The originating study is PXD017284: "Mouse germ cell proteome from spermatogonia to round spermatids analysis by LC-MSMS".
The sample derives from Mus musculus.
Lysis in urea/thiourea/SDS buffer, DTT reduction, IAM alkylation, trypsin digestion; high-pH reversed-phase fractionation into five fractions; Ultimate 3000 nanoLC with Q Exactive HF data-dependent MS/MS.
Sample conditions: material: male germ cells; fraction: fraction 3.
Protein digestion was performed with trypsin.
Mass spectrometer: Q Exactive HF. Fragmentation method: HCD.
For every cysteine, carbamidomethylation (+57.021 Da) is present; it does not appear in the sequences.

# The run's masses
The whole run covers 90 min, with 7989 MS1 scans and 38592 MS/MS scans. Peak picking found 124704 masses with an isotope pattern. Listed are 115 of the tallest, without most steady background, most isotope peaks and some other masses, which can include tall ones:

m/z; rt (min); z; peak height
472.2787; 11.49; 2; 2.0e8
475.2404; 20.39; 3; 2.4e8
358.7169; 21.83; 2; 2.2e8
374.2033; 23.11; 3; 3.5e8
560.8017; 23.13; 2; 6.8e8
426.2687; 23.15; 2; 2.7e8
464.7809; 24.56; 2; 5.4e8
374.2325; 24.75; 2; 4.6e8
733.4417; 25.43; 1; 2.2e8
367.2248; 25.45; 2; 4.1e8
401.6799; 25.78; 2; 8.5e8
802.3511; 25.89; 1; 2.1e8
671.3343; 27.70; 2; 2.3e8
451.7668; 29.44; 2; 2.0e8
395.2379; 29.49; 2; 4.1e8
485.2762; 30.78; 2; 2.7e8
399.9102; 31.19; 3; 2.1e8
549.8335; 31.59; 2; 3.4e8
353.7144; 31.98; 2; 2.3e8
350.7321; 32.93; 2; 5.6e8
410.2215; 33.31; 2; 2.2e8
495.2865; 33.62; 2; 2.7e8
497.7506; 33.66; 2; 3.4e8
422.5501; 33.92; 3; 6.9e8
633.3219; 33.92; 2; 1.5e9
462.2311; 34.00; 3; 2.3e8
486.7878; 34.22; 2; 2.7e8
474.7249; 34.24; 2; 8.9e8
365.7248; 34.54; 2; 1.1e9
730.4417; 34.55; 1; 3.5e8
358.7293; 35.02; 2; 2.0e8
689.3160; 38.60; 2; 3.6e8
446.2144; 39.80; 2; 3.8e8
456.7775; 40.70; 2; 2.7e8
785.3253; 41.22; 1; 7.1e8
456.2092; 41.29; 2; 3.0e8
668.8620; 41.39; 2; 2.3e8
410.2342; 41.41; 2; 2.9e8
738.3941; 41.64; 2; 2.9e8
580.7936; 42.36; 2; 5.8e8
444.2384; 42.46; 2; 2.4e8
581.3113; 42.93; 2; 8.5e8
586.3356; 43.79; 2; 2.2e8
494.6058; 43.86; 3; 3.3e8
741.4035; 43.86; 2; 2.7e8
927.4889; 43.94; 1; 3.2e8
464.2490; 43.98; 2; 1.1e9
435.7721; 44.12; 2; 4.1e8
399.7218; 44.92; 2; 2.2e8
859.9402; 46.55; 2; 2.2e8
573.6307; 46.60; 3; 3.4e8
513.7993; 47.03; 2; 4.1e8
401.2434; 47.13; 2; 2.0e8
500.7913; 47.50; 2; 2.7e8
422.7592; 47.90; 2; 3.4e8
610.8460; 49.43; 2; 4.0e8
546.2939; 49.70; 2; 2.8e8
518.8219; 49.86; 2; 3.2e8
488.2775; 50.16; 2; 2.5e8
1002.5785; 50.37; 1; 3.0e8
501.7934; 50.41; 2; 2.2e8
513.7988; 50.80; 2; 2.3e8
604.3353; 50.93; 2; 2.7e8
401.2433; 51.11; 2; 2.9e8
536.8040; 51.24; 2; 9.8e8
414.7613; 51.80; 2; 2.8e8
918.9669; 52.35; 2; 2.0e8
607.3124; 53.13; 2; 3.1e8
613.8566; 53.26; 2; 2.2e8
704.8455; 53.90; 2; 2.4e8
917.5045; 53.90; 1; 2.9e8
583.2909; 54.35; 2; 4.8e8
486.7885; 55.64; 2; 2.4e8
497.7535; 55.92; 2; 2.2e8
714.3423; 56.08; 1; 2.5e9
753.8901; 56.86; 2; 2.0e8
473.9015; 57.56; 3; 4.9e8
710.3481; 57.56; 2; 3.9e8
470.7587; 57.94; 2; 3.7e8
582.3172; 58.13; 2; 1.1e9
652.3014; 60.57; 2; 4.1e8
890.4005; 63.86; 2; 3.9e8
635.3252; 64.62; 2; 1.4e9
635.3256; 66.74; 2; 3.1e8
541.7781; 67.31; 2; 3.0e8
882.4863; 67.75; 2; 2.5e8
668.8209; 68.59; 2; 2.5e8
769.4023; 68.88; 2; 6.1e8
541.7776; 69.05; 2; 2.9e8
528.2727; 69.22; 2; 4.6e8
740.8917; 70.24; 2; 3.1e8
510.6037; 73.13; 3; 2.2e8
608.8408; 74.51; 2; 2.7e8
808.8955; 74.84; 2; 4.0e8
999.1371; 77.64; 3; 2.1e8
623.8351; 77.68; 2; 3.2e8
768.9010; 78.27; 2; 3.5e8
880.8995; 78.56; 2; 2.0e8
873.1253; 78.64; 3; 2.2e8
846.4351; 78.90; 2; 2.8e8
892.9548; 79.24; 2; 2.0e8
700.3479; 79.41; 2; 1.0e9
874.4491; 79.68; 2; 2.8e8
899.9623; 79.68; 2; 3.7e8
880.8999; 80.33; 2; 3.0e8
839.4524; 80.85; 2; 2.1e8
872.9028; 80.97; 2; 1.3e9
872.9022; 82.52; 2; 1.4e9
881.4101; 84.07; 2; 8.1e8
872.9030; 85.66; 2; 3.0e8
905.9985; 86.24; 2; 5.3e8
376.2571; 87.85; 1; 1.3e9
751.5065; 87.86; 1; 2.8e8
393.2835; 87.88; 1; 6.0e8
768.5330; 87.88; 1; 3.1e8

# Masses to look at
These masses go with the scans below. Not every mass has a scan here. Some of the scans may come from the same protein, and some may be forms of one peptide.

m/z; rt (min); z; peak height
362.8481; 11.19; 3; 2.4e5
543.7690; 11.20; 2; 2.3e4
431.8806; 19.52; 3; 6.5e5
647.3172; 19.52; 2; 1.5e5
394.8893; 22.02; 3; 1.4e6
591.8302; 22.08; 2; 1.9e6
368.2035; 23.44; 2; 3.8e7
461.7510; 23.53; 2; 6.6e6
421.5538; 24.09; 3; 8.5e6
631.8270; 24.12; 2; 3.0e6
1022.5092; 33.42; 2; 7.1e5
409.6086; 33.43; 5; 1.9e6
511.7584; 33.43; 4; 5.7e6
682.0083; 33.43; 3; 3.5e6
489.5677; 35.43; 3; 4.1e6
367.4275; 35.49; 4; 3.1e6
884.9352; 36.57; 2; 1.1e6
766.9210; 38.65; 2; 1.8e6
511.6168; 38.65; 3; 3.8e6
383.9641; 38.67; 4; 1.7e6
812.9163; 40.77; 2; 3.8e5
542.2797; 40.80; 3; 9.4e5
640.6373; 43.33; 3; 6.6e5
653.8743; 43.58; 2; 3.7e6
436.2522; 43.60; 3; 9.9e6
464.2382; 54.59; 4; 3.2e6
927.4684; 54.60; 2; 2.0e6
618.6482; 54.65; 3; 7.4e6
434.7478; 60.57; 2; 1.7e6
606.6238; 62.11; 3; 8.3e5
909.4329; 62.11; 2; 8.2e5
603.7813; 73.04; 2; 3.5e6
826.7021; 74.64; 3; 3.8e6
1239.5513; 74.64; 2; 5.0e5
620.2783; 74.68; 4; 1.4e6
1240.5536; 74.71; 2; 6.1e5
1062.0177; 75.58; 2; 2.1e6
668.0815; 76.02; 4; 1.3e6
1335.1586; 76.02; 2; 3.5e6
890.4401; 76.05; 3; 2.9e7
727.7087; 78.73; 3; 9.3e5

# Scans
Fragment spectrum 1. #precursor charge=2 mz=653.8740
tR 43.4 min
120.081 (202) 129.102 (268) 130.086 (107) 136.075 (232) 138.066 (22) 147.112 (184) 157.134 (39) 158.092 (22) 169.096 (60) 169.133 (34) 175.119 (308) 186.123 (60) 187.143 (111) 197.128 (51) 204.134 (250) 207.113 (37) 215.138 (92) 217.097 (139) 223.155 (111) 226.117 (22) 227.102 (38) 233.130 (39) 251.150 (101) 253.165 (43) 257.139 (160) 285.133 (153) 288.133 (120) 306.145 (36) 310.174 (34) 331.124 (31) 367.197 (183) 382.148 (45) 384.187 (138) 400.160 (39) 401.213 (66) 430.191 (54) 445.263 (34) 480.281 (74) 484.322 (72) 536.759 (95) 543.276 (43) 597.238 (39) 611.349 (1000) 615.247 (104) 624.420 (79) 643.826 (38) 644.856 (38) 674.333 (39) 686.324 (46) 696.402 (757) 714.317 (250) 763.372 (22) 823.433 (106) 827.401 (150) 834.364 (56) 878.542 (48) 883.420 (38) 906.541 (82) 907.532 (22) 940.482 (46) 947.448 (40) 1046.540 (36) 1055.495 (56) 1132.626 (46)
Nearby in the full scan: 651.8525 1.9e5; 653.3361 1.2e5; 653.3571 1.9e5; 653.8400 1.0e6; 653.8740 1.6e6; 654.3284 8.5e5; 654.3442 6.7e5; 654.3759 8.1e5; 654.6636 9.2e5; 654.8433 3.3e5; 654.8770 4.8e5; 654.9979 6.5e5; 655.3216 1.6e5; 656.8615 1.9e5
Labelled peaks: 175.119 [y1 +R]; 401.213 [y3 +PE]; 611.349 [y5 +PL]; 823.433 [y7 +PD]; 215.138 [b2 +IT]; 484.322 [b4 +LR]; 696.402 [b6 +PD]; 906.541 [b8 +PL]; 1132.626 [b10 +PE]; 158.092 [y1-NH3]; 384.187 [y3-NH3]; 197.128 [b2-H2O]; 445.263 [b8-NH3^2]; 187.143 [a2]; 878.542 [a8]; 227.102 [int PE]
Candidate: ITLRPDPLPER [0.99]

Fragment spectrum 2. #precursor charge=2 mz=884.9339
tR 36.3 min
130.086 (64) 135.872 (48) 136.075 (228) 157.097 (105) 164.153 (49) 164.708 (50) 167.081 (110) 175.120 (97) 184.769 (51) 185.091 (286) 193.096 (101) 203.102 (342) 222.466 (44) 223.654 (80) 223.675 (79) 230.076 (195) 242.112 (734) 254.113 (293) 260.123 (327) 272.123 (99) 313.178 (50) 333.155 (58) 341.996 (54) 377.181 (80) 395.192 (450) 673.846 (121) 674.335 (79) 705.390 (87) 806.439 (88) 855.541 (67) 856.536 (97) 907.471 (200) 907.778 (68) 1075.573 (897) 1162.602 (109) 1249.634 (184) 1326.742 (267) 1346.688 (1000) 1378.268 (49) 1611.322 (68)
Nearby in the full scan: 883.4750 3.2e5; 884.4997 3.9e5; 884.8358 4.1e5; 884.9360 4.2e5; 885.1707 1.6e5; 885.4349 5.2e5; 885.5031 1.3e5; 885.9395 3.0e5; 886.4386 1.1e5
Labelled peaks: 175.120 [y1 +R]; 705.390 [y7]; 806.439 [y8 +T]; 1075.573 [y11 +PAT]; 1162.602 [y12 +S]; 1249.634 [y13 +S]; 1346.688 [y14 +P]; 673.846 [y14^2]; 203.102 [b2 +TT]; 260.123 [b3 +G]; 185.091 [b2-H2O]; 242.112 [b3-H2O]; 254.113 [int PSS-H2O]; 272.123 [int PSS]; 136.075 [immonium Y]
Candidate: TTGYPSSPATTTSGTALR [0.99]

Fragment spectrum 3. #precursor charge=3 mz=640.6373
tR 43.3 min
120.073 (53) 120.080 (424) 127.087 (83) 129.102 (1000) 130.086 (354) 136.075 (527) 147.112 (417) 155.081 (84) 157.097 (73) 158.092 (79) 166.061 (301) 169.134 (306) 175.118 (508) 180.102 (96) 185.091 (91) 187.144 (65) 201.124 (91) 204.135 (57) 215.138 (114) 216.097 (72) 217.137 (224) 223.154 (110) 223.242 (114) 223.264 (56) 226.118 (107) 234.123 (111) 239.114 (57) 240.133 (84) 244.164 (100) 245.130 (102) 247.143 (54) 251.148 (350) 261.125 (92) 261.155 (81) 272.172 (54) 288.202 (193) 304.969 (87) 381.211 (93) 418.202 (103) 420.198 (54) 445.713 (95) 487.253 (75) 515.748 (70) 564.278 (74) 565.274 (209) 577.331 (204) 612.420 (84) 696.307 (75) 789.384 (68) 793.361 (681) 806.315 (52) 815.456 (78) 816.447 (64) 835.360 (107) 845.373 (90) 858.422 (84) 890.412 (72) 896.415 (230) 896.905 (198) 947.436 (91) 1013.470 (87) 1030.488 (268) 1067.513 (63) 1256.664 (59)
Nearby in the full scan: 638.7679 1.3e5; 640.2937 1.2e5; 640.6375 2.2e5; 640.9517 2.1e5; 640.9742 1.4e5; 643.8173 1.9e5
Labelled peaks: 175.118 [y1 +R]; 418.202 [y4 +GGE]; 565.274 [y5 +F]; 696.307 [y6 +M]; 793.361 [y7 +P]; 890.412 [y8 +P]; 445.713 [y8^2]; 947.436 [y9 +G]; 896.415 [y16^2]; 487.253 [b4]; 1030.488 [b9]; 515.748 [b9^2]; 564.278 [b10^2 +P]; 158.092 [y1-NH3]; 1013.470 [b9-NH3]; 120.080 [immonium F]; 136.075 [immonium Y]
Candidate: KSDRPPYEGPPMFGGER [0.99]

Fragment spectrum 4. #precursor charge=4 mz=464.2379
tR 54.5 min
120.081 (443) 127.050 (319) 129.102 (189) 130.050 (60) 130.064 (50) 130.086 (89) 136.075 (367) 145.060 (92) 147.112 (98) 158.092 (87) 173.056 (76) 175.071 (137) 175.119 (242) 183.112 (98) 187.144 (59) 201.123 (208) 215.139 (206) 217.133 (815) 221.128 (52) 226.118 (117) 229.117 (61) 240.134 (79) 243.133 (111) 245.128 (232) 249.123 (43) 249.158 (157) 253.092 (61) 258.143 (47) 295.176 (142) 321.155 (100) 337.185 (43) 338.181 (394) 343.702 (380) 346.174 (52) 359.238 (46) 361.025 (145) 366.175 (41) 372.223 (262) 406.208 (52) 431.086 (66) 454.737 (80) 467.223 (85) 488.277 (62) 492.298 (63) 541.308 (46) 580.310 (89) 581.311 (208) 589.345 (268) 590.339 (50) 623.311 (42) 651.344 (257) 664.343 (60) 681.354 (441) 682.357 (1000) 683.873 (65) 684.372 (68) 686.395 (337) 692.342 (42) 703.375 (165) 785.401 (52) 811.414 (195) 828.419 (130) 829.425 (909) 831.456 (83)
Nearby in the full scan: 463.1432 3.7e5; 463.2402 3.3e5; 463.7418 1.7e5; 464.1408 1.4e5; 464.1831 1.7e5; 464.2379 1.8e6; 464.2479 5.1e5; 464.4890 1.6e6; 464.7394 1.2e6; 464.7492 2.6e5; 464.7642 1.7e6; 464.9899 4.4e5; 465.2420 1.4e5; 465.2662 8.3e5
Labelled peaks: 147.112 [y1 +K]; 372.223 [y3 +PQ]; 703.375 [y6 +PSF]; 541.308 [y9^2 +HLK]; 683.873 [y12^2 +GLD]; 173.056 [b2 +GD]; 129.102 [y1-H2O]; 130.086 [y1-NH3]; 145.060 [a2]; 258.143 [a3]; 120.081 [immonium F]; 684.372 [y12^2 13C]
Candidate: GDLDSGLDHLKPSFPQK [0.90]

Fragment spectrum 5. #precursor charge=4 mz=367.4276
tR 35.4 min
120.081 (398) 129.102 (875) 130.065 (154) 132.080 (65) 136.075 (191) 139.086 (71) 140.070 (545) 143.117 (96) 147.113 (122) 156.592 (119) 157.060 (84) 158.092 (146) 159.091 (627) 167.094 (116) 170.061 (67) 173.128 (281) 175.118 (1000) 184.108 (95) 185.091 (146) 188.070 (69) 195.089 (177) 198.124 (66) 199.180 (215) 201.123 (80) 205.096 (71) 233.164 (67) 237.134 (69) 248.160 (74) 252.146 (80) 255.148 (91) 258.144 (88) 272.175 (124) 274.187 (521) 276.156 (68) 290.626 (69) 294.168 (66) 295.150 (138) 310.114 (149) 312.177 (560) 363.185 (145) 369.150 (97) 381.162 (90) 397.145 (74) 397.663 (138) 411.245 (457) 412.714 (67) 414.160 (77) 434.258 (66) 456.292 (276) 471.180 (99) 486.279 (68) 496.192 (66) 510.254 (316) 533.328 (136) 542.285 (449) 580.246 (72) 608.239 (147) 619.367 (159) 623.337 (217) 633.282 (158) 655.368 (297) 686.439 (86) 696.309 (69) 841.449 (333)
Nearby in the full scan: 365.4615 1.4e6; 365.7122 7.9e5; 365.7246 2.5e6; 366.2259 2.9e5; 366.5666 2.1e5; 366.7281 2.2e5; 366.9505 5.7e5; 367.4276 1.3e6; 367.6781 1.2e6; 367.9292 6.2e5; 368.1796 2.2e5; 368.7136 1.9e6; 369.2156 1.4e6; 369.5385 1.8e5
Labelled peaks: 175.118 [y1 +R]; 312.177 [y2 +H]; 156.592 [y2^2]; 411.245 [y3 +V]; 542.285 [y4 +M]; 655.368 [y5 +L]; 841.449 [y6 +W]; 158.092 [y1-NH3]; 294.168 [y2-H2O]; 295.150 [y2-NH3]; 412.714 [y6-NH3^2]; 414.160 [b4-H2O]; 471.180 [b5-H2O]; 608.239 [b6-H2O]; 397.663 [b7-H2O^2]; 310.114 [int DGH]; 397.145 [int SDGH]; 496.192 [int DGHW]; 159.091 [immonium W]
Candidate: QTSDGHWLMVHR [0.99]

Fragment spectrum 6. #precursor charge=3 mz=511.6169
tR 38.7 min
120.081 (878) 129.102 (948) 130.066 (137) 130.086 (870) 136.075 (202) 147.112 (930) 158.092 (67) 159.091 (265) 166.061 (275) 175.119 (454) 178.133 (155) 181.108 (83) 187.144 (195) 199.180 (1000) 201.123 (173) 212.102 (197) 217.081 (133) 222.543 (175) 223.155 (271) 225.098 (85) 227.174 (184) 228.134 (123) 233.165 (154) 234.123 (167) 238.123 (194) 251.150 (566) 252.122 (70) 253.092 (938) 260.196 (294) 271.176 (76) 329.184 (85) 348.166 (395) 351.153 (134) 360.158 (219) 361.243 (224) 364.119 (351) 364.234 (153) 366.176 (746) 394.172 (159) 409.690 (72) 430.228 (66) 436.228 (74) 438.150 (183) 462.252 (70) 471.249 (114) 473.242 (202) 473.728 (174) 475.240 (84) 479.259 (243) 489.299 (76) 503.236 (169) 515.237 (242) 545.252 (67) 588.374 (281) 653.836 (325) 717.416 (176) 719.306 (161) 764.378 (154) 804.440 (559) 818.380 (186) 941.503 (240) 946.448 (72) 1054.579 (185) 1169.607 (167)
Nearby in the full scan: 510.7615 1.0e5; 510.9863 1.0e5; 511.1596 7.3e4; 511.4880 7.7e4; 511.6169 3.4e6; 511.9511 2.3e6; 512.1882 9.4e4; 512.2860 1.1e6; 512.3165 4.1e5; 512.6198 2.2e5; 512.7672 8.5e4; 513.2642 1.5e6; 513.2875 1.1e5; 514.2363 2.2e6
Labelled peaks: 147.112 [y1 +K]; 260.196 [y2 +L]; 361.243 [y3 +T]; 489.299 [y4 +Q]; 588.374 [y5 +V]; 717.416 [y6 +E]; 804.440 [y7 +S]; 941.503 [y8 +H]; 471.249 [y8^2]; 1054.579 [y9 +L]; 1169.607 [y10 +D]; 653.836 [y11^2 +H]; 436.228 [y11^3]; 227.174 [b2 +IL]; 364.234 [b3 +H]; 479.259 [b4 +D]; 473.242 [b8^2]; 129.102 [y1-H2O]; 130.086 [y1-NH3]; 462.252 [y8-H2O^2]; 199.180 [a2]; 366.176 [int LHD]; 503.236 [int HDLH]
Candidate: ILHDLHSEVQTLK [0.99]

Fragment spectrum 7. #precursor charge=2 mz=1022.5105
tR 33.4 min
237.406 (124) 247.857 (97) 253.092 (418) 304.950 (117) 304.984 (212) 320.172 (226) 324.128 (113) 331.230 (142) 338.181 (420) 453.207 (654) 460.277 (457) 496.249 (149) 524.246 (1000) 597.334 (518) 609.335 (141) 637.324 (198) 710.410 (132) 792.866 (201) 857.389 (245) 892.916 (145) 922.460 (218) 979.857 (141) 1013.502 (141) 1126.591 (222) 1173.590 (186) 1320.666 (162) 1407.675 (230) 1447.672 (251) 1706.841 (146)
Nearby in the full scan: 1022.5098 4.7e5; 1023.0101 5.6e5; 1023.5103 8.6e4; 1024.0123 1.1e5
Labelled peaks: 331.230 [y3 +AIK]; 460.277 [y4 +E]; 597.334 [y5 +H]; 710.410 [y6 +I]; 1126.591 [y10]; 1320.666 [y12 +GH]; 1407.675 [y13 +S]; 1706.841 [y16 +DAL]; 922.460 [y17^2 +H]; 338.181 [b3 +SLH]; 453.207 [b4 +D]; 524.246 [b5 +A]; 637.324 [b6 +L]; 1447.672 [b14]; 792.866 [b15^2 +H]; 857.389 [b16^2 +E]; 892.916 [b17^2 +A]; 320.172 [b3-H2O]; 496.249 [a5]; 609.335 [a6]; 1013.502 [precursor-H2O^2]; 253.092 [int HD]; 324.128 [int HDA]
Candidate: SLHDALSGHTSNNIHEAIK [0.99]

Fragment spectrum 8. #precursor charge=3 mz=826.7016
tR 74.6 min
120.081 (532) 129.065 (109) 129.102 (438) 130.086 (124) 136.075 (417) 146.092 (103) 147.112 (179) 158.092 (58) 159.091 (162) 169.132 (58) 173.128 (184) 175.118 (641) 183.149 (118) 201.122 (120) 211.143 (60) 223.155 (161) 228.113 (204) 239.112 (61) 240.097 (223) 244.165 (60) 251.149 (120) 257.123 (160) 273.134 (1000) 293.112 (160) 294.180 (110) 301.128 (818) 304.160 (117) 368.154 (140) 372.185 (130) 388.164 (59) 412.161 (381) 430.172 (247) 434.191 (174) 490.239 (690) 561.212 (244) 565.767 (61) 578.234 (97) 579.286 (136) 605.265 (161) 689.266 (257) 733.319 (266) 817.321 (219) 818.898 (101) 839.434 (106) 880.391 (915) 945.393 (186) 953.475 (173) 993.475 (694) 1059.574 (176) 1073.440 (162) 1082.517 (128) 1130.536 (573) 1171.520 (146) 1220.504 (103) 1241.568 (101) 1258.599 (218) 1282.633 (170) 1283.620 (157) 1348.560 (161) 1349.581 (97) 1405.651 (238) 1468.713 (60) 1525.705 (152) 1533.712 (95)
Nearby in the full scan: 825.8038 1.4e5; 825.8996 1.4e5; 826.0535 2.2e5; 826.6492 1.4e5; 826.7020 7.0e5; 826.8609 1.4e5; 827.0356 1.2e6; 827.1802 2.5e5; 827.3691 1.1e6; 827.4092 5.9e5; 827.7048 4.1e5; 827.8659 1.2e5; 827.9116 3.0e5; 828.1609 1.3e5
Labelled peaks: 175.118 [y1 +R]; 304.160 [y2 +E]; 490.239 [y3 +W]; 605.265 [y4 +D]; 733.319 [y5 +Q]; 880.391 [y6 +F]; 993.475 [y7 +L]; 1130.536 [y8 +H]; 565.767 [y8^2]; 1258.599 [y9 +Q]; 1405.651 [y10 +F]; 1533.712 [y11 +Q]; 301.128 [b2 +HY]; 430.172 [b3 +E]; 561.212 [b4 +M]; 689.266 [b5 +Q]; 817.321 [b6 +Q]; 945.393 [b7 +Q]; 1073.440 [b8 +Q]; 1220.504 [b9 +F]; 1348.560 [b10 +Q]; 158.092 [y1-NH3]; 1241.568 [y9-NH3]; 412.161 [b3-H2O]; 273.134 [a2]; 223.155 [int HL-CO]; 251.149 [int HL]; 257.123 [int QQ]; 293.112 [int YE]; 388.164 [int MQQ]; 120.081 [immonium F]; 136.075 [immonium Y]; 159.091 [immonium W]
Candidate: HYEMQQQQFQHLFQDWER [0.99]

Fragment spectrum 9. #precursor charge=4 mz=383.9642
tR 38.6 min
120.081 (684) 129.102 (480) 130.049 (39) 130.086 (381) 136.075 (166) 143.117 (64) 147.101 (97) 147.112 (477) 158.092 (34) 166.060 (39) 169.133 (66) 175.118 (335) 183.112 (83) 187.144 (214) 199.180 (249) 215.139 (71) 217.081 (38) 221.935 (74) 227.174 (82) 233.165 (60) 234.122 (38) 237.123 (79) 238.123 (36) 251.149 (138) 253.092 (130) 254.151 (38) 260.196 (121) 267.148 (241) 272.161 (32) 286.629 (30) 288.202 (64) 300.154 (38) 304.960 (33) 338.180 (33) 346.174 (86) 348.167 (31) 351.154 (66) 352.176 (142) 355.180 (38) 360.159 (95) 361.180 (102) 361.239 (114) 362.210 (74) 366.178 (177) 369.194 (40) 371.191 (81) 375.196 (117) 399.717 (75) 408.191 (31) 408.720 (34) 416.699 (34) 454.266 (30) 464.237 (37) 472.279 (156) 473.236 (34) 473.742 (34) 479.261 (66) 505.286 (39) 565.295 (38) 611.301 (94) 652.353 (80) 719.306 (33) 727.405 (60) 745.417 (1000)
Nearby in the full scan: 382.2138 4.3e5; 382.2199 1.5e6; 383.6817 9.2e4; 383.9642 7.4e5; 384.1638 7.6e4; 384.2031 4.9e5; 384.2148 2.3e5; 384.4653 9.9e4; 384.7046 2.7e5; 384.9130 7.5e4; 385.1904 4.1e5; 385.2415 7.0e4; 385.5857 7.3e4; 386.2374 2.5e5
The same neutral mass as scan 6, at another charge and at about the same time. The peaks in common include that scan's b2, b4, b8^2, y1, y2 and y3.
Labelled peaks: 147.112 [y1 +K]; 260.196 [y2 +L]; 361.239 [y3 +T]; 227.174 [b2 +IL]; 479.261 [b4 +HD]; 408.720 [b7^2 +LHS]; 473.236 [b8^2 +E]; 129.102 [y1-H2O]; 130.086 [y1-NH3]; 472.279 [y4-NH3]; 399.717 [b7-H2O^2]; 464.237 [b8-H2O^2]; 199.180 [a2]; 338.180 [int LHS]; 366.178 [int LHD]; 473.742 [b8^2 13C]
Candidate: ILHDLHSEVQTLK [0.99]

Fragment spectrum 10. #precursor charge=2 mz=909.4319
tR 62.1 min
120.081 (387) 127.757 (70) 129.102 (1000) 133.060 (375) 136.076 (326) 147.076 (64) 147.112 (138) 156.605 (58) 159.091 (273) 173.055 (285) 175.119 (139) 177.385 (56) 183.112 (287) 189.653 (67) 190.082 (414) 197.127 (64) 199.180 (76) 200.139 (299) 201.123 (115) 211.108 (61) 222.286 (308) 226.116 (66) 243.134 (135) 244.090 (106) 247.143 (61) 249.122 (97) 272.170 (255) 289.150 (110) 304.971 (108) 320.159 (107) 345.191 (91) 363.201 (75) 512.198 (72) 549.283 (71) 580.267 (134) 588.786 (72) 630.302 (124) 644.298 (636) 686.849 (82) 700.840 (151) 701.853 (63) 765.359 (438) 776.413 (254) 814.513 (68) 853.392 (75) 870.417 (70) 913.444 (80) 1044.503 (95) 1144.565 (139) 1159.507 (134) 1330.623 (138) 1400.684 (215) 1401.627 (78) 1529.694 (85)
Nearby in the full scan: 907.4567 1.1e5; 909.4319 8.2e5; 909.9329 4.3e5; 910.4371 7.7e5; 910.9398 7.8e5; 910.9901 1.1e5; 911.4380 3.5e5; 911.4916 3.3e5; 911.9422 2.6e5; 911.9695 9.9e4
Labelled peaks: 133.060 [y1 +N]; 190.082 [y2 +G]; 289.150 [y3 +V]; 200.139 [b2 +KA]; 363.201 [b3 +Y]; 549.283 [b4 +W]; 776.413 [b6 +QV]; 1044.503 [b8 +HM]; 580.267 [b9^2 +D]; 644.298 [b10^2 +Q]; 1400.684 [b11 +L]; 700.840 [b11^2]; 765.359 [b12^2 +E]; 173.055 [y2-NH3]; 183.112 [b2-NH3]; 345.191 [b3-H2O]; 243.134 [int LE]; 244.090 [int DQ]; 136.076 [immonium Y]; 159.091 [immonium W]
Candidate: KAYWQVHMDQLEVGN [0.99]

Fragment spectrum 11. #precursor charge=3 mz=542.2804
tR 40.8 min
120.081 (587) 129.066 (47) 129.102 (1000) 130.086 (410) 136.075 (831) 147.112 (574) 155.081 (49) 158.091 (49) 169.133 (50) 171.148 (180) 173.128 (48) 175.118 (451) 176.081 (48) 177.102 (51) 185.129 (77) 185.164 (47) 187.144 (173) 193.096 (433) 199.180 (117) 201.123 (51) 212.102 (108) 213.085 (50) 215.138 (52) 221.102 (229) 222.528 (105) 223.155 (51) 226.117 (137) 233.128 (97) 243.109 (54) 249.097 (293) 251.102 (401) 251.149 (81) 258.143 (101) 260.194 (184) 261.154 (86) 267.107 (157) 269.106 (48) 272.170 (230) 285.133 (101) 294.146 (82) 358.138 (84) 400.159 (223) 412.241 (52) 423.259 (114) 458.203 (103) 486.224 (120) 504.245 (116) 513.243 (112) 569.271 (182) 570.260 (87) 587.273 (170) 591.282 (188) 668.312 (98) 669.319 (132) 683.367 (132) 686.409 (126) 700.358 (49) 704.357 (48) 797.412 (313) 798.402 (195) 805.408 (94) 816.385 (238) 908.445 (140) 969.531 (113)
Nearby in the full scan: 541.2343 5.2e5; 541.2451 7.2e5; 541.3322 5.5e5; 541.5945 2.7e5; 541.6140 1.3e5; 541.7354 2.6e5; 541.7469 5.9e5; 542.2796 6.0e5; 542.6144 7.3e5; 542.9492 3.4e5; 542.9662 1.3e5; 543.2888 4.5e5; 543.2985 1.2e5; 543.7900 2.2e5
Labelled peaks: 147.112 [y1 +K]; 260.194 [y2 +L]; 423.259 [y3 +Y]; 683.367 [y5 +PY]; 797.412 [y7 +GG]; 486.224 [b4]; 587.273 [b5 +T]; 294.146 [b5^2]; 700.358 [b6 +L]; 129.102 [y1-H2O]; 130.086 [y1-NH3]; 908.445 [y8-NH3]; 226.117 [b2-NH3]; 177.102 [b3-H2O^2]; 569.271 [b5-H2O]; 570.260 [b5-NH3]; 285.133 [b5-H2O^2]; 212.102 [int GGP]; 243.109 [int QGG]; 136.075 [immonium Y]
Candidate: KNQDTLQGGPYYLK [0.99]

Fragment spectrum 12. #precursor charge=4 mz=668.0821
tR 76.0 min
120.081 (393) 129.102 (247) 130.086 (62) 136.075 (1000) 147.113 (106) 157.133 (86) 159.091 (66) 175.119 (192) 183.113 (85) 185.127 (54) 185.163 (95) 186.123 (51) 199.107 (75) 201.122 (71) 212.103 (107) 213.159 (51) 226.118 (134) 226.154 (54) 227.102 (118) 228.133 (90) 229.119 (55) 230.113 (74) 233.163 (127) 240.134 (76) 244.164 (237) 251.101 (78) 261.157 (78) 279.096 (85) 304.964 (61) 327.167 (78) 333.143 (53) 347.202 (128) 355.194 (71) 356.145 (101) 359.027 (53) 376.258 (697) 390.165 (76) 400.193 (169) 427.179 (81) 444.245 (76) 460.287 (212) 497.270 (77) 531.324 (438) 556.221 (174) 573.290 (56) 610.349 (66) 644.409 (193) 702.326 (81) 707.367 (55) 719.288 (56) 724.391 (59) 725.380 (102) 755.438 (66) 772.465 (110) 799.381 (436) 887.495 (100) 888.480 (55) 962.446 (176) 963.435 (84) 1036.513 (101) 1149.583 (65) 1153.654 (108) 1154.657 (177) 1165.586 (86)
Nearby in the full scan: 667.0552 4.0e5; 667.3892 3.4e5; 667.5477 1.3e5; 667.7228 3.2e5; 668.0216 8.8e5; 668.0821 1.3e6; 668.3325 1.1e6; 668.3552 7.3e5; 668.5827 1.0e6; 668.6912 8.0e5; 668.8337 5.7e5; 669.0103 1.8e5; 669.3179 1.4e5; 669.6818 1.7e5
Labelled peaks: 147.113 [y1 +K]; 244.164 [y2 +P]; 444.245 [y4 +AE]; 573.290 [y5 +E]; 702.326 [y6 +E]; 799.381 [y7 +P]; 400.193 [y7^2]; 962.446 [y8 +Y]; 1036.513 [b9]; 1149.583 [b10 +I]; 129.102 [y1-H2O]; 130.086 [y1-NH3]; 226.154 [y2-H2O]; 355.194 [y3-H2O]; 199.107 [b4-NH3^2]; 212.103 [int GTA-H2O]; 230.113 [int GTA]; 356.145 [int PEE]; 390.165 [int YPE]; 427.179 [int PEEA]; 556.221 [int PEEAE]; 120.081 [immonium F]; 136.075 [immonium Y]
Candidate: LGKDPNTYFIVGTAMVYPEEAEPK [0.90]
Further peaks fit a co-eluting peptide: LNPQTGLIDYDQLALTAR, 3+, precursor 668.02. Ions: 175.119 [y1]; 228.133 [b2]; 347.202 [y3]; 460.287 [y4]; 531.324 [y5]; 644.409 [y6]; 772.465 [y7]; 887.495 [y8]; 1165.586 [y10]

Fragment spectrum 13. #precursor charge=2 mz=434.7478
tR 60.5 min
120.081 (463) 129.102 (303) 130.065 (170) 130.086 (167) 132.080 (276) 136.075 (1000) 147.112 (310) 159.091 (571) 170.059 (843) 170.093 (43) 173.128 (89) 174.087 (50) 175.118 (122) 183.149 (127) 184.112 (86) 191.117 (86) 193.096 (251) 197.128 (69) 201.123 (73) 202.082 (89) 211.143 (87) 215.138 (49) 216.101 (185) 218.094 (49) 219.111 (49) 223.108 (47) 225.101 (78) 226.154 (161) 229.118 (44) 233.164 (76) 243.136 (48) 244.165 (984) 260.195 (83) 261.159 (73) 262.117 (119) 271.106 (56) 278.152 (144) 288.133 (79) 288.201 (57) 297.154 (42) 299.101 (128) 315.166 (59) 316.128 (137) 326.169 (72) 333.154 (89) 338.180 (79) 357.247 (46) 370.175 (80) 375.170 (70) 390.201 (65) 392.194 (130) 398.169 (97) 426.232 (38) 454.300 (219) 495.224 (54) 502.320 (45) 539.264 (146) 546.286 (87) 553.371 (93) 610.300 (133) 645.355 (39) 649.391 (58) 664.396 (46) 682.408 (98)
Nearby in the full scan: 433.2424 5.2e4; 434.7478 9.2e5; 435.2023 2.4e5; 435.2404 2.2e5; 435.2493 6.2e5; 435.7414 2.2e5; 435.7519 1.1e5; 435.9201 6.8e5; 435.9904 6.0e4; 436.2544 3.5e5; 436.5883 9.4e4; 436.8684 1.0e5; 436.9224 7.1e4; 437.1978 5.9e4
Labelled peaks: 147.112 [y1 +K]; 244.165 [y2 +P]; 357.247 [y3 +L]; 454.300 [y4 +P]; 553.371 [y5 +V]; 682.408 [y6 +E]; 316.128 [b2 +WE]; 129.102 [y1-H2O]; 130.086 [y1-NH3]; 226.154 [y2-H2O]; 664.396 [y6-H2O]; 288.133 [a2]; 426.232 [precursor-NH3^2]; 326.169 [int EVP]; 159.091 [immonium W]
Candidate: WEVPLPK [0.99]

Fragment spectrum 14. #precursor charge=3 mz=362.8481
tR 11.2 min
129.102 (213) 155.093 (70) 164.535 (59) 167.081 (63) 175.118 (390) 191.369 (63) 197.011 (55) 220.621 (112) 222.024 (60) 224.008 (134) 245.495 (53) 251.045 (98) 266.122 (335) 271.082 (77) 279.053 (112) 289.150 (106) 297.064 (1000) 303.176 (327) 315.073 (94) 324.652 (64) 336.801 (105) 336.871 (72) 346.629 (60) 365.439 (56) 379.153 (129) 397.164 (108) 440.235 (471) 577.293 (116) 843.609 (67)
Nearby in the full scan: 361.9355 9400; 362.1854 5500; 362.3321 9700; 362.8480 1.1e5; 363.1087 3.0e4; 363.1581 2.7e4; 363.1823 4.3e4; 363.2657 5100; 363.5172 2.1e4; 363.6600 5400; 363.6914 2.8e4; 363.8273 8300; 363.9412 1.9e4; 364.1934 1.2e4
Labelled peaks: 175.118 [y1 +R]; 303.176 [y2 +Q]; 440.235 [y3 +H]; 220.621 [y3^2]; 577.293 [y4 +H]; 289.150 [y4^2]; 266.122 [b2 +HQ]; 397.164 [b3 +M]; 379.153 [b3-H2O]
Candidate: HQMIHHQR [0.99]

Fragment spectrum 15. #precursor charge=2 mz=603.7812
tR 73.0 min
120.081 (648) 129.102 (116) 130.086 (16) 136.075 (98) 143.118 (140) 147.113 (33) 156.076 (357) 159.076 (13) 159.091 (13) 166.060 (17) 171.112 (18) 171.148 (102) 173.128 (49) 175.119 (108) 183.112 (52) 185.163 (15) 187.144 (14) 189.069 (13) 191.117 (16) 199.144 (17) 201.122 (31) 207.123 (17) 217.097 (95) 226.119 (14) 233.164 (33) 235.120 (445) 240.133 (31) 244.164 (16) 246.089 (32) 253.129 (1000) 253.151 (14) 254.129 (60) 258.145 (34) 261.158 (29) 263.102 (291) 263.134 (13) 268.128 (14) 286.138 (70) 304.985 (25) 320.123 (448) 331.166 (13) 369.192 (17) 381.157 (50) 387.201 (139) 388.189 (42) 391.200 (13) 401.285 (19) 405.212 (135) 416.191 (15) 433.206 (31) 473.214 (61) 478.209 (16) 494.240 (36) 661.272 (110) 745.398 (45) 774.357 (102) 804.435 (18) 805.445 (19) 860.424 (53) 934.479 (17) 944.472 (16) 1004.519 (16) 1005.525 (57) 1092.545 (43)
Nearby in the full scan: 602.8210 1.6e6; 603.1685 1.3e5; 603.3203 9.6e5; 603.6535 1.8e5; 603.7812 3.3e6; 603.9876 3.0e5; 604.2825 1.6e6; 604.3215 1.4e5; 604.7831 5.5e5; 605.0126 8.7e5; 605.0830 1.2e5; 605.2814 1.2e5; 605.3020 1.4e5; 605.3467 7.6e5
Labelled peaks: 156.076 [y1 +H]; 253.129 [y2 +P]; 416.191 [y3 +Y]; 473.214 [y4 +G]; 661.272 [y6 +GM]; 774.357 [y7 +L]; 944.472 [y9 +GI]; 263.102 [b2 +FD]; 320.123 [b3 +G]; 433.206 [b4 +I]; 235.120 [y2-H2O]; 405.212 [a4]; 143.118 [int GI-CO]; 171.112 [int GI]; 189.069 [int GM]; 246.089 [int GMG]; 286.138 [int DGI]; 120.081 [immonium F]; 136.075 [immonium Y]
Candidate: FDGILGMGYPH [0.99]

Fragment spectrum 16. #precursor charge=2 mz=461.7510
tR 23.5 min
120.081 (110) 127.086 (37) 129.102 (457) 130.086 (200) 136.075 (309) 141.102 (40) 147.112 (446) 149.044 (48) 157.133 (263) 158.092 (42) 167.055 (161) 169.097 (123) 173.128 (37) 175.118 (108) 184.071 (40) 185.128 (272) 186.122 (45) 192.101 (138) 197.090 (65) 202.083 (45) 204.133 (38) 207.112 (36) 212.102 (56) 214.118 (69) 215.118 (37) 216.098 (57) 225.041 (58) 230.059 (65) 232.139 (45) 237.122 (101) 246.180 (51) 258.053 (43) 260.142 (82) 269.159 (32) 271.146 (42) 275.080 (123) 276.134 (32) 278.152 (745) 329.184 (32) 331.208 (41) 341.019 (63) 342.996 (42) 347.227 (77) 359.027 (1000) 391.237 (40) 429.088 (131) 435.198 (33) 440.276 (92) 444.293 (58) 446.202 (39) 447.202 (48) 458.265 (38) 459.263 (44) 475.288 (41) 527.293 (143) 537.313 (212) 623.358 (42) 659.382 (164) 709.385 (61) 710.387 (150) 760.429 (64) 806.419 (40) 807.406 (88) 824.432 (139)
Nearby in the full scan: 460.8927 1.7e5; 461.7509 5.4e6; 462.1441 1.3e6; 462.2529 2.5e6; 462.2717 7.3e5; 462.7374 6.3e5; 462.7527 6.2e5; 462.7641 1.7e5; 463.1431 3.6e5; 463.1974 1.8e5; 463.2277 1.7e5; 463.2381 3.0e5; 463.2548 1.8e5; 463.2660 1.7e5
Labelled peaks: 147.112 [y1 +K]; 246.180 [y2 +V]; 347.227 [y3 +T]; 475.288 [y4 +Q]; 709.385 [y6 +SF]; 214.118 [b2 +VN]; 129.102 [y1-H2O]; 130.086 [y1-NH3]; 197.090 [b2-NH3]; 186.122 [a2]; 120.081 [immonium F]
Candidate: VNSFQTVK [0.98]

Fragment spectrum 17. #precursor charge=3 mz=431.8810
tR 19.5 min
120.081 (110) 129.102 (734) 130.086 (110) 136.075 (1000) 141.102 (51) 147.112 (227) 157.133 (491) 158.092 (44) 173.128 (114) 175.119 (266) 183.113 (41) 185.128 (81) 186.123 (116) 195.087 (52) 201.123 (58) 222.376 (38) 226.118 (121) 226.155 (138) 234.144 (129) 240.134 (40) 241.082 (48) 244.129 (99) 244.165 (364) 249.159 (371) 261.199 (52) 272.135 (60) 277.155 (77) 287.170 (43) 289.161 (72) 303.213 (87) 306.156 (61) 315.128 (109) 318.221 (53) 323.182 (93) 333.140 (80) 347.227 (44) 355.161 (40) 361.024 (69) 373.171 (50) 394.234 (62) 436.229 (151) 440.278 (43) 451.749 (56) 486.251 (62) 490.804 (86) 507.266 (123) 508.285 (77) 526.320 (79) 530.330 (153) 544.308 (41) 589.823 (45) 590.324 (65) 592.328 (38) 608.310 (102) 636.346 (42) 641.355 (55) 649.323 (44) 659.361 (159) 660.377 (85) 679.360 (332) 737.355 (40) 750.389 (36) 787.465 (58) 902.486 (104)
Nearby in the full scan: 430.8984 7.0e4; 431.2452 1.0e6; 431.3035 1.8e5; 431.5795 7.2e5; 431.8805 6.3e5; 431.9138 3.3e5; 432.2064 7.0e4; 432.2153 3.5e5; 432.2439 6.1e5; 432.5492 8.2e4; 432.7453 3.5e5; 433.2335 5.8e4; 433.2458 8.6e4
Labelled peaks: 175.119 [y1 +R]; 289.161 [y2 +N]; 436.229 [y3 +F]; 507.266 [y4 +A]; 608.310 [y5 +T]; 737.355 [y6 +E]; 186.123 [b2 +KG]; 323.182 [b3 +H]; 158.092 [y1-NH3]; 272.135 [y2-NH3]; 306.156 [b3-NH3]; 373.171 [int AETA]; 120.081 [immonium F]; 136.075 [immonium Y]
Candidate: KGHYAETAFNR [0.99]

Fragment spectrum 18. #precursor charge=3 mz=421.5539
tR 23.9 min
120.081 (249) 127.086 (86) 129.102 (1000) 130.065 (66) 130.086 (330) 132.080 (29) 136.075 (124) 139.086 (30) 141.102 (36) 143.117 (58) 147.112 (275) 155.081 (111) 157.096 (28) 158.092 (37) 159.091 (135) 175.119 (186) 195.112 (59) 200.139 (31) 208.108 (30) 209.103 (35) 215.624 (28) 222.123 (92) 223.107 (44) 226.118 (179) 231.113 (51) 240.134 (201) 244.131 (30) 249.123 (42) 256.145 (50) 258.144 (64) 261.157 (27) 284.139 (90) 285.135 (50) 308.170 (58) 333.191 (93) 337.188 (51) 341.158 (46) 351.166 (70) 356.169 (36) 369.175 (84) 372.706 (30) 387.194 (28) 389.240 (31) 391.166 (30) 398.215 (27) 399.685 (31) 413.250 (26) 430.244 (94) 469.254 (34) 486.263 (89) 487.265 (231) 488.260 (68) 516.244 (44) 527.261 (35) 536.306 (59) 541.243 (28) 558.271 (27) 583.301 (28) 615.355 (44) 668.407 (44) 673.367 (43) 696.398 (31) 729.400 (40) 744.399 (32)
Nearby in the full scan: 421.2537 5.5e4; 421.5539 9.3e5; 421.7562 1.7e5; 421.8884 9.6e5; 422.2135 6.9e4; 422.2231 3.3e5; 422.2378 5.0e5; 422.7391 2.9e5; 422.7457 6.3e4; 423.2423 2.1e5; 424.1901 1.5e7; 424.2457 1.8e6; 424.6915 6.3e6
Labelled peaks: 147.112 [y1 +K]; 333.191 [y2 +W]; 430.244 [y3 +P]; 215.624 [y3^2]; 487.265 [y4 +G]; 615.355 [y5 +K]; 729.400 [y6 +N]; 258.144 [b2 +EK]; 129.102 [y1-H2O]; 130.086 [y1-NH3]; 469.254 [y4-H2O]; 240.134 [b2-H2O]; 369.175 [b3-H2O]; 516.244 [b4-H2O]; 341.158 [int GPW]; 120.081 [immonium F]; 159.091 [immonium W]
Candidate: EKEFNKGPWK [0.99]

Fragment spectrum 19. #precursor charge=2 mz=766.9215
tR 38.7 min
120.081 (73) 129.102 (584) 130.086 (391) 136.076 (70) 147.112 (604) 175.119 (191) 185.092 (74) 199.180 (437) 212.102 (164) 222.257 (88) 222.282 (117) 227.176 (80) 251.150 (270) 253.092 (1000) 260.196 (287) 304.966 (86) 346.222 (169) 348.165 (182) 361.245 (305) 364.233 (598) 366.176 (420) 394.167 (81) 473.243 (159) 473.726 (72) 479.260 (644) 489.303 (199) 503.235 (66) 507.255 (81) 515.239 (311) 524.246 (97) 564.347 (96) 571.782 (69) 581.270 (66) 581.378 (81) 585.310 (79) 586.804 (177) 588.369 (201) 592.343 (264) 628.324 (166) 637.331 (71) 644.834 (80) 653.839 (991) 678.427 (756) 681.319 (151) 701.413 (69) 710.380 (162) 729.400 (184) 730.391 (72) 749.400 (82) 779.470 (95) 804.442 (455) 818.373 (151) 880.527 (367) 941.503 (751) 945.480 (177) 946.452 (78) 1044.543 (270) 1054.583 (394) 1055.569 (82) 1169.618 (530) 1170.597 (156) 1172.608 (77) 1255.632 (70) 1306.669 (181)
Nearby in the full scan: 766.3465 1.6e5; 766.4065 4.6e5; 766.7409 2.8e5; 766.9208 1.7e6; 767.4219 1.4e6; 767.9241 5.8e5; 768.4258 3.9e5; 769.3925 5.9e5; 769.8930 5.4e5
The same neutral mass as scan 6, in a different charge state and at about the same time. Shared peaks include scan 6's y3, y4, y5, y7, y8, y9, y10 and y11^2.
Labelled peaks: 147.112 [y1 +K]; 260.196 [y2 +L]; 361.245 [y3 +T]; 489.303 [y4 +Q]; 588.369 [y5 +V]; 804.442 [y7 +SE]; 941.503 [y8 +H]; 1054.583 [y9 +L]; 1169.618 [y10 +D]; 585.310 [y10^2]; 1306.669 [y11 +H]; 653.839 [y11^2]; 710.380 [y12^2 +L]; 227.176 [b2 +IL]; 364.233 [b3 +H]; 479.260 [b4 +D]; 592.343 [b5 +L]; 729.400 [b6 +H]; 945.480 [b8 +SE]; 473.243 [b8^2]; 1044.543 [b9 +V]; 1172.608 [b10 +Q]; 586.804 [b10^2]; 637.331 [b11^2 +T]; 129.102 [y1-H2O]; 130.086 [y1-NH3]; 644.834 [y11-H2O^2]; 346.222 [b3-H2O]; 1255.632 [b11-H2O]; 628.324 [b11-H2O^2]; 199.180 [a2]; 564.347 [a5]; 251.150 [int LH]; 253.092 [int HD]; 366.176 [int LHD]; 503.235 [int HDLH]
Candidate: ILHDLHSEVQTLK [0.99]
Further peaks fit a co-eluting peptide: EATAQKPTASSGSTVTTPPPLVR, 3+, precursor 766.07. Ions: 175.119 [y1]; 581.378 [y5]; 678.427 [y6]; 779.470 [y7]; 880.527 [y8]

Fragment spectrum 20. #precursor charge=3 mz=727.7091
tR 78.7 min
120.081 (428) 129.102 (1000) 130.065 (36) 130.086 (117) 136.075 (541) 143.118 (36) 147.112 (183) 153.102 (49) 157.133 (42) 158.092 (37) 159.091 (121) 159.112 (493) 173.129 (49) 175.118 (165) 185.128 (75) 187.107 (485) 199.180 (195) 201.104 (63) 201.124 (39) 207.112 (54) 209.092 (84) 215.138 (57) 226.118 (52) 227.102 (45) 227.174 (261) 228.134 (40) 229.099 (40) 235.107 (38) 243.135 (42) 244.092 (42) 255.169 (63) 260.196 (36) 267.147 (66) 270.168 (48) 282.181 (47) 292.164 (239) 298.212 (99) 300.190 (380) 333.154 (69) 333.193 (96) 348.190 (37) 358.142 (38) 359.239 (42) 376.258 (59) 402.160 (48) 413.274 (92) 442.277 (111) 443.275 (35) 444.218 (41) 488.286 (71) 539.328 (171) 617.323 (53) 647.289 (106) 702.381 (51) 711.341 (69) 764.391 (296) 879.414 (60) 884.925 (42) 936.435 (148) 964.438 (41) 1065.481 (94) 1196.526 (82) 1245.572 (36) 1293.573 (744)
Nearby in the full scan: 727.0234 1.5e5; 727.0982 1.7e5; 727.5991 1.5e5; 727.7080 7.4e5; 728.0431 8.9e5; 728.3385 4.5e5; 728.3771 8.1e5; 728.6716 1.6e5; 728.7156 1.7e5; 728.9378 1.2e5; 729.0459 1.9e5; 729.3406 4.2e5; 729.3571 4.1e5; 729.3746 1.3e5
Labelled peaks: 175.118 [y1 +R]; 359.239 [y3 +IA]; 488.286 [y4 +E]; 617.323 [y5 +E]; 764.391 [y6 +F]; 879.414 [y7 +N[Deamidated]]; 936.435 [y8 +G]; 1065.481 [y9 +E]; 1196.526 [y10 +M]; 1293.573 [y11 +P]; 647.289 [y11^2]; 711.341 [y12^2 +K]; 884.925 [y15^2 +LAY]; 187.107 [b2 +SV]; 300.190 [b3 +L]; 413.274 [b4 +L]; 158.092 [y1-NH3]; 282.181 [b3-H2O]; 159.112 [a2]; 157.133 [int LA-CO]; 185.128 [int LA]; 199.180 [int LL-CO]; 201.104 [int PM-CO]; 207.112 [int AY-CO]; 215.138 [int EI-CO]; 227.174 [int LL]; 229.099 [int PM]; 235.107 [int AY]; 243.135 [int EI]; 292.164 [int YK]; 298.212 [int LLA]; 348.190 [int LAY]; 358.142 [int PME]; 120.081 [immonium F]; 136.075 [immonium Y]
Candidate: SVLLLAYKPMEGN[Deamidated]FEEIAR [0.99]

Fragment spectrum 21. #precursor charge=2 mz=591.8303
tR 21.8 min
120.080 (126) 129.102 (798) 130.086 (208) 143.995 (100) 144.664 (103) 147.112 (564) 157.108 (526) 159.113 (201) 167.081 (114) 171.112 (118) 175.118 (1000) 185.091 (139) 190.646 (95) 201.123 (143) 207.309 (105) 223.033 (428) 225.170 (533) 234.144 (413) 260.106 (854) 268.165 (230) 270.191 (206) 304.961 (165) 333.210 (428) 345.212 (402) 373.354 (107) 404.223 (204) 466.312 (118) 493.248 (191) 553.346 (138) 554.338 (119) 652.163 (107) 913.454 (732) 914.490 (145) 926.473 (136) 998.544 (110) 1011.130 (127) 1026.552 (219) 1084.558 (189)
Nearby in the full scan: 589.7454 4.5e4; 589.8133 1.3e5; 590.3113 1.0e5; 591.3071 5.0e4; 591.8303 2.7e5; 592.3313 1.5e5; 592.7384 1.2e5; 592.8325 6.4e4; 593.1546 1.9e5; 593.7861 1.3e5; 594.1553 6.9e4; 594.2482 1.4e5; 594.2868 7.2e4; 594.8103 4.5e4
Labelled peaks: 175.118 [y1 +R]; 404.223 [y3 +QT]; 1026.552 [y9]; 270.191 [b2 +RI]; 466.312 [b4 +PV]; 553.346 [b5 +S]; 157.108 [y1-H2O]
Candidate: RIPVSPEQTR [0.99]

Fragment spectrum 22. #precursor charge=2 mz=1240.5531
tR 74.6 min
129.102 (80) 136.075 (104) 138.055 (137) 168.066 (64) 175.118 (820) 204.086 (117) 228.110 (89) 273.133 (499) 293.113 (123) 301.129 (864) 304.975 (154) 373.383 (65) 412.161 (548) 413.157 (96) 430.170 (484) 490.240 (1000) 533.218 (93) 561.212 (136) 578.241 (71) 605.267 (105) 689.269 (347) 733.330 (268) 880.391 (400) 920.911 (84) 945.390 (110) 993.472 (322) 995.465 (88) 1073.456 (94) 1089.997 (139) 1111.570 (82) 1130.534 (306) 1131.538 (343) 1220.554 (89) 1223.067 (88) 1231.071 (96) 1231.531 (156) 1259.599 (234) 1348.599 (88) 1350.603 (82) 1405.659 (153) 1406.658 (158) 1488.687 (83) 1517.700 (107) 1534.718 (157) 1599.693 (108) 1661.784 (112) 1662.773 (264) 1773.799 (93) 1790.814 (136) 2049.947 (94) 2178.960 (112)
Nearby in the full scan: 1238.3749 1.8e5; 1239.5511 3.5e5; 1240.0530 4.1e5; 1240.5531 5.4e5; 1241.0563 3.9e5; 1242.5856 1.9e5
Labelled peaks: 175.118 [y1 +R]; 490.240 [y3 +WE]; 605.267 [y4 +D]; 733.330 [y5 +Q]; 880.391 [y6 +F]; 993.472 [y7 +L]; 1130.534 [y8 +H]; 1259.599 [y9 +Q[Deamidated]]; 1406.658 [y10 +F]; 1534.718 [y11 +Q]; 1662.773 [y12 +Q]; 1790.814 [y13 +Q]; 2049.947 [y15 +MQ]; 2178.960 [y16 +E]; 1089.997 [y16^2]; 301.129 [b2 +HY]; 430.170 [b3 +E]; 561.212 [b4 +M]; 689.269 [b5 +Q]; 945.390 [b7 +QQ]; 1073.456 [b8 +Q]; 1599.693 [b12]; 1517.700 [y11-NH3]; 1773.799 [y13-NH3]; 412.161 [b3-H2O]; 273.133 [a2]; 533.218 [a4]; 1231.531 [precursor-NH3^2]; 293.113 [int YE]; 136.075 [immonium Y]; 1131.538 [y8 13C]
Candidate: HYEMQQQQFQ[Deamidated]HLFQDWER as its M+1 isotope [0.70]; HYEMQQQQ[Deamidated]FQHLFQDWER as its M+1 isotope [0.15]

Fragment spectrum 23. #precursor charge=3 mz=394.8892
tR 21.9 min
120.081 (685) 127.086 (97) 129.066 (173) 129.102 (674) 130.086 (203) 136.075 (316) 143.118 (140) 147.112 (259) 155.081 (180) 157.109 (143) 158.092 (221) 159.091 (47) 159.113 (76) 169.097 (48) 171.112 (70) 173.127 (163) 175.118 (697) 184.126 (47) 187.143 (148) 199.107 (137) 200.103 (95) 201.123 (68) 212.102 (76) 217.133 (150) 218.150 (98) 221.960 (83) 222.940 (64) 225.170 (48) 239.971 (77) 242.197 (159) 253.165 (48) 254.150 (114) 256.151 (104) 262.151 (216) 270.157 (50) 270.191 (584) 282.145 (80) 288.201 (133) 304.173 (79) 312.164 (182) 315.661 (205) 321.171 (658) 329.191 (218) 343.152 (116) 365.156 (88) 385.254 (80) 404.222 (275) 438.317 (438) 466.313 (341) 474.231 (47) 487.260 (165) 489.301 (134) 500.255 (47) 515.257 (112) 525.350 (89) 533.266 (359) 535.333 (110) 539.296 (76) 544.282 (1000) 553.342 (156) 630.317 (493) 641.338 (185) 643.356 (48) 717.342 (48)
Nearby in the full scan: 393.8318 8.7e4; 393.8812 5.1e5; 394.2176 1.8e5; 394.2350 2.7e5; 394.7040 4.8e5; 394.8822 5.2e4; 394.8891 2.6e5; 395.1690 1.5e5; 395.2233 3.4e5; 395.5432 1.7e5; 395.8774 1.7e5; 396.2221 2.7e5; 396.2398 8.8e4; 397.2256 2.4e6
Same neutral mass as scan 21, at another charge and at about the same time. Recurring here: that scan's b2, b4, b5, y1 and y3.
Labelled peaks: 175.118 [y1 +R]; 404.222 [y3 +QT]; 533.266 [y4 +E]; 630.317 [y5 +P]; 315.661 [y5^2]; 717.342 [y6 +S]; 270.191 [b2 +RI]; 184.126 [b3^2 +P]; 466.313 [b4 +V]; 553.342 [b5 +S]; 157.109 [y1-H2O]; 158.092 [y1-NH3]; 515.257 [y4-H2O]; 253.165 [b2-NH3]; 127.086 [b2-NH3^2]; 535.333 [b5-H2O]; 242.197 [a2]; 438.317 [a4]; 525.350 [a5]
Candidate: RIPVSPEQTR [0.99]

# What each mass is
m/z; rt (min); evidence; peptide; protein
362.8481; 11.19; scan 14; HQMIHHQR; Ylpm1
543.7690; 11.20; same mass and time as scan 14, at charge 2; HQMIHHQR; Ylpm1
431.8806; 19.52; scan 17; KGHYAETAFNR; Chd8
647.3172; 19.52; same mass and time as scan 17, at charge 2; KGHYAETAFNR; Chd8
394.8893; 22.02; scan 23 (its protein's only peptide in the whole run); RIPVSPEQTR; Actr8 (rests on one peptide)
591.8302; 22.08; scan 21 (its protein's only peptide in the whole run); RIPVSPEQTR; Actr8 (rests on one peptide)
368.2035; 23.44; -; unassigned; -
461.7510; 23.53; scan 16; VNSFQTVK; Ylpm1
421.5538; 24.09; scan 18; EKEFNKGPWK; Ddb1
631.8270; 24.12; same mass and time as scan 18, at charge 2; EKEFNKGPWK; Ddb1
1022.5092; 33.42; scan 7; SLHDALSGHTSNNIHEAIK; Elp3
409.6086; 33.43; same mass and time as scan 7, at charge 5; SLHDALSGHTSNNIHEAIK; Elp3
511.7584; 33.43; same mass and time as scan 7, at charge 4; SLHDALSGHTSNNIHEAIK; Elp3
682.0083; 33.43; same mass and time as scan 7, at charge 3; SLHDALSGHTSNNIHEAIK; Elp3
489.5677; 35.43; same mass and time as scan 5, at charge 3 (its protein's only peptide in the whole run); QTSDGHWLMVHR; Cpne3 (rests on one peptide)
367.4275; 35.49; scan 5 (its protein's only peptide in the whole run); QTSDGHWLMVHR; Cpne3 (rests on one peptide)
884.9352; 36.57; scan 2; TTGYPSSPATTTSGTALR; Chd8
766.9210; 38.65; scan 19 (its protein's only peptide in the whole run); ILHDLHSEVQTLK; Ska3 (rests on one peptide)
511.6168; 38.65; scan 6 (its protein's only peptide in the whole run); ILHDLHSEVQTLK; Ska3 (rests on one peptide)
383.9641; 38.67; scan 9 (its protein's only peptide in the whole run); ILHDLHSEVQTLK; Ska3 (rests on one peptide)
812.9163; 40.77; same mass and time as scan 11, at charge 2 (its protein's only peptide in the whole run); KNQDTLQGGPYYLK; Usp40 (rests on one peptide)
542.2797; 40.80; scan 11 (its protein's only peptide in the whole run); KNQDTLQGGPYYLK; Usp40 (rests on one peptide)
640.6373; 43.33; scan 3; KSDRPPYEGPPMFGGER; Ylpm1
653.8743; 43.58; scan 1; ITLRPDPLPER; Ylpm1
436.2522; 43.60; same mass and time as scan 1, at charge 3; ITLRPDPLPER; Ylpm1
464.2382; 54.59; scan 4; GDLDSGLDHLKPSFPQK; Xrcc5
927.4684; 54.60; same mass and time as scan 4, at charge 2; GDLDSGLDHLKPSFPQK; Xrcc5
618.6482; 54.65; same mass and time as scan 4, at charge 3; GDLDSGLDHLKPSFPQK; Xrcc5
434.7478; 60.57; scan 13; WEVPLPK; Nsa2
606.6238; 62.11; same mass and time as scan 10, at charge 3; KAYWQVHMDQLEVGN; Ctsd
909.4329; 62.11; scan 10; KAYWQVHMDQLEVGN; Ctsd
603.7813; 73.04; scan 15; FDGILGMGYPH; Ctsd
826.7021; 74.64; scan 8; HYEMQQQQFQHLFQDWER; Ylpm1
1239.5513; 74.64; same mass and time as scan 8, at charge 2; HYEMQQQQFQHLFQDWER; Ylpm1
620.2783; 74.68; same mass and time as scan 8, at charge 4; HYEMQQQQFQHLFQDWER; Ylpm1
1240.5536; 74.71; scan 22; HYEMQQQQFQ[Deamidated]HLFQDWER as its M+1 isotope (uncertain); Ylpm1
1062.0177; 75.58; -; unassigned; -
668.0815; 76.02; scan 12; LGKDPNTYFIVGTAMVYPEEAEPK; Ddb1
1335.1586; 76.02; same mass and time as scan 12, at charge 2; LGKDPNTYFIVGTAMVYPEEAEPK; Ddb1
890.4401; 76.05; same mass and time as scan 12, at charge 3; LGKDPNTYFIVGTAMVYPEEAEPK; Ddb1
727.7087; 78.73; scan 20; SVLLLAYKPMEGN[Deamidated]FEEIAR; Ddb1

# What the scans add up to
- Scans 1, 3, 8, 14, 16 and 22: 5 peptides of YLP motif-containing protein 1 (Ylpm1, D3YWX2). These scans cover residues 126-133, 451-468, 511-518, 1657-1667 and 1762-1778 of its 2139 residues.
- Scans 2 and 17: 2 peptides of Chromodomain-helicase-DNA-binding protein 8 (Chd8, Q09XV5). These scans cover residues 2396-2406 and 2514-2531 of its 2582 residues.
- Scans 10 and 15: 2 peptides of Cathepsin D (Ctsd, P18242). These scans cover residues 193-203 and 265-279 of its 410 residues.
- Scans 12, 18 and 20: 3 peptides of DNA damage-binding protein 1 (Ddb1, Q3U1J4). These scans cover residues 199-208, 821-844 and 929-947 of its 1140 residues.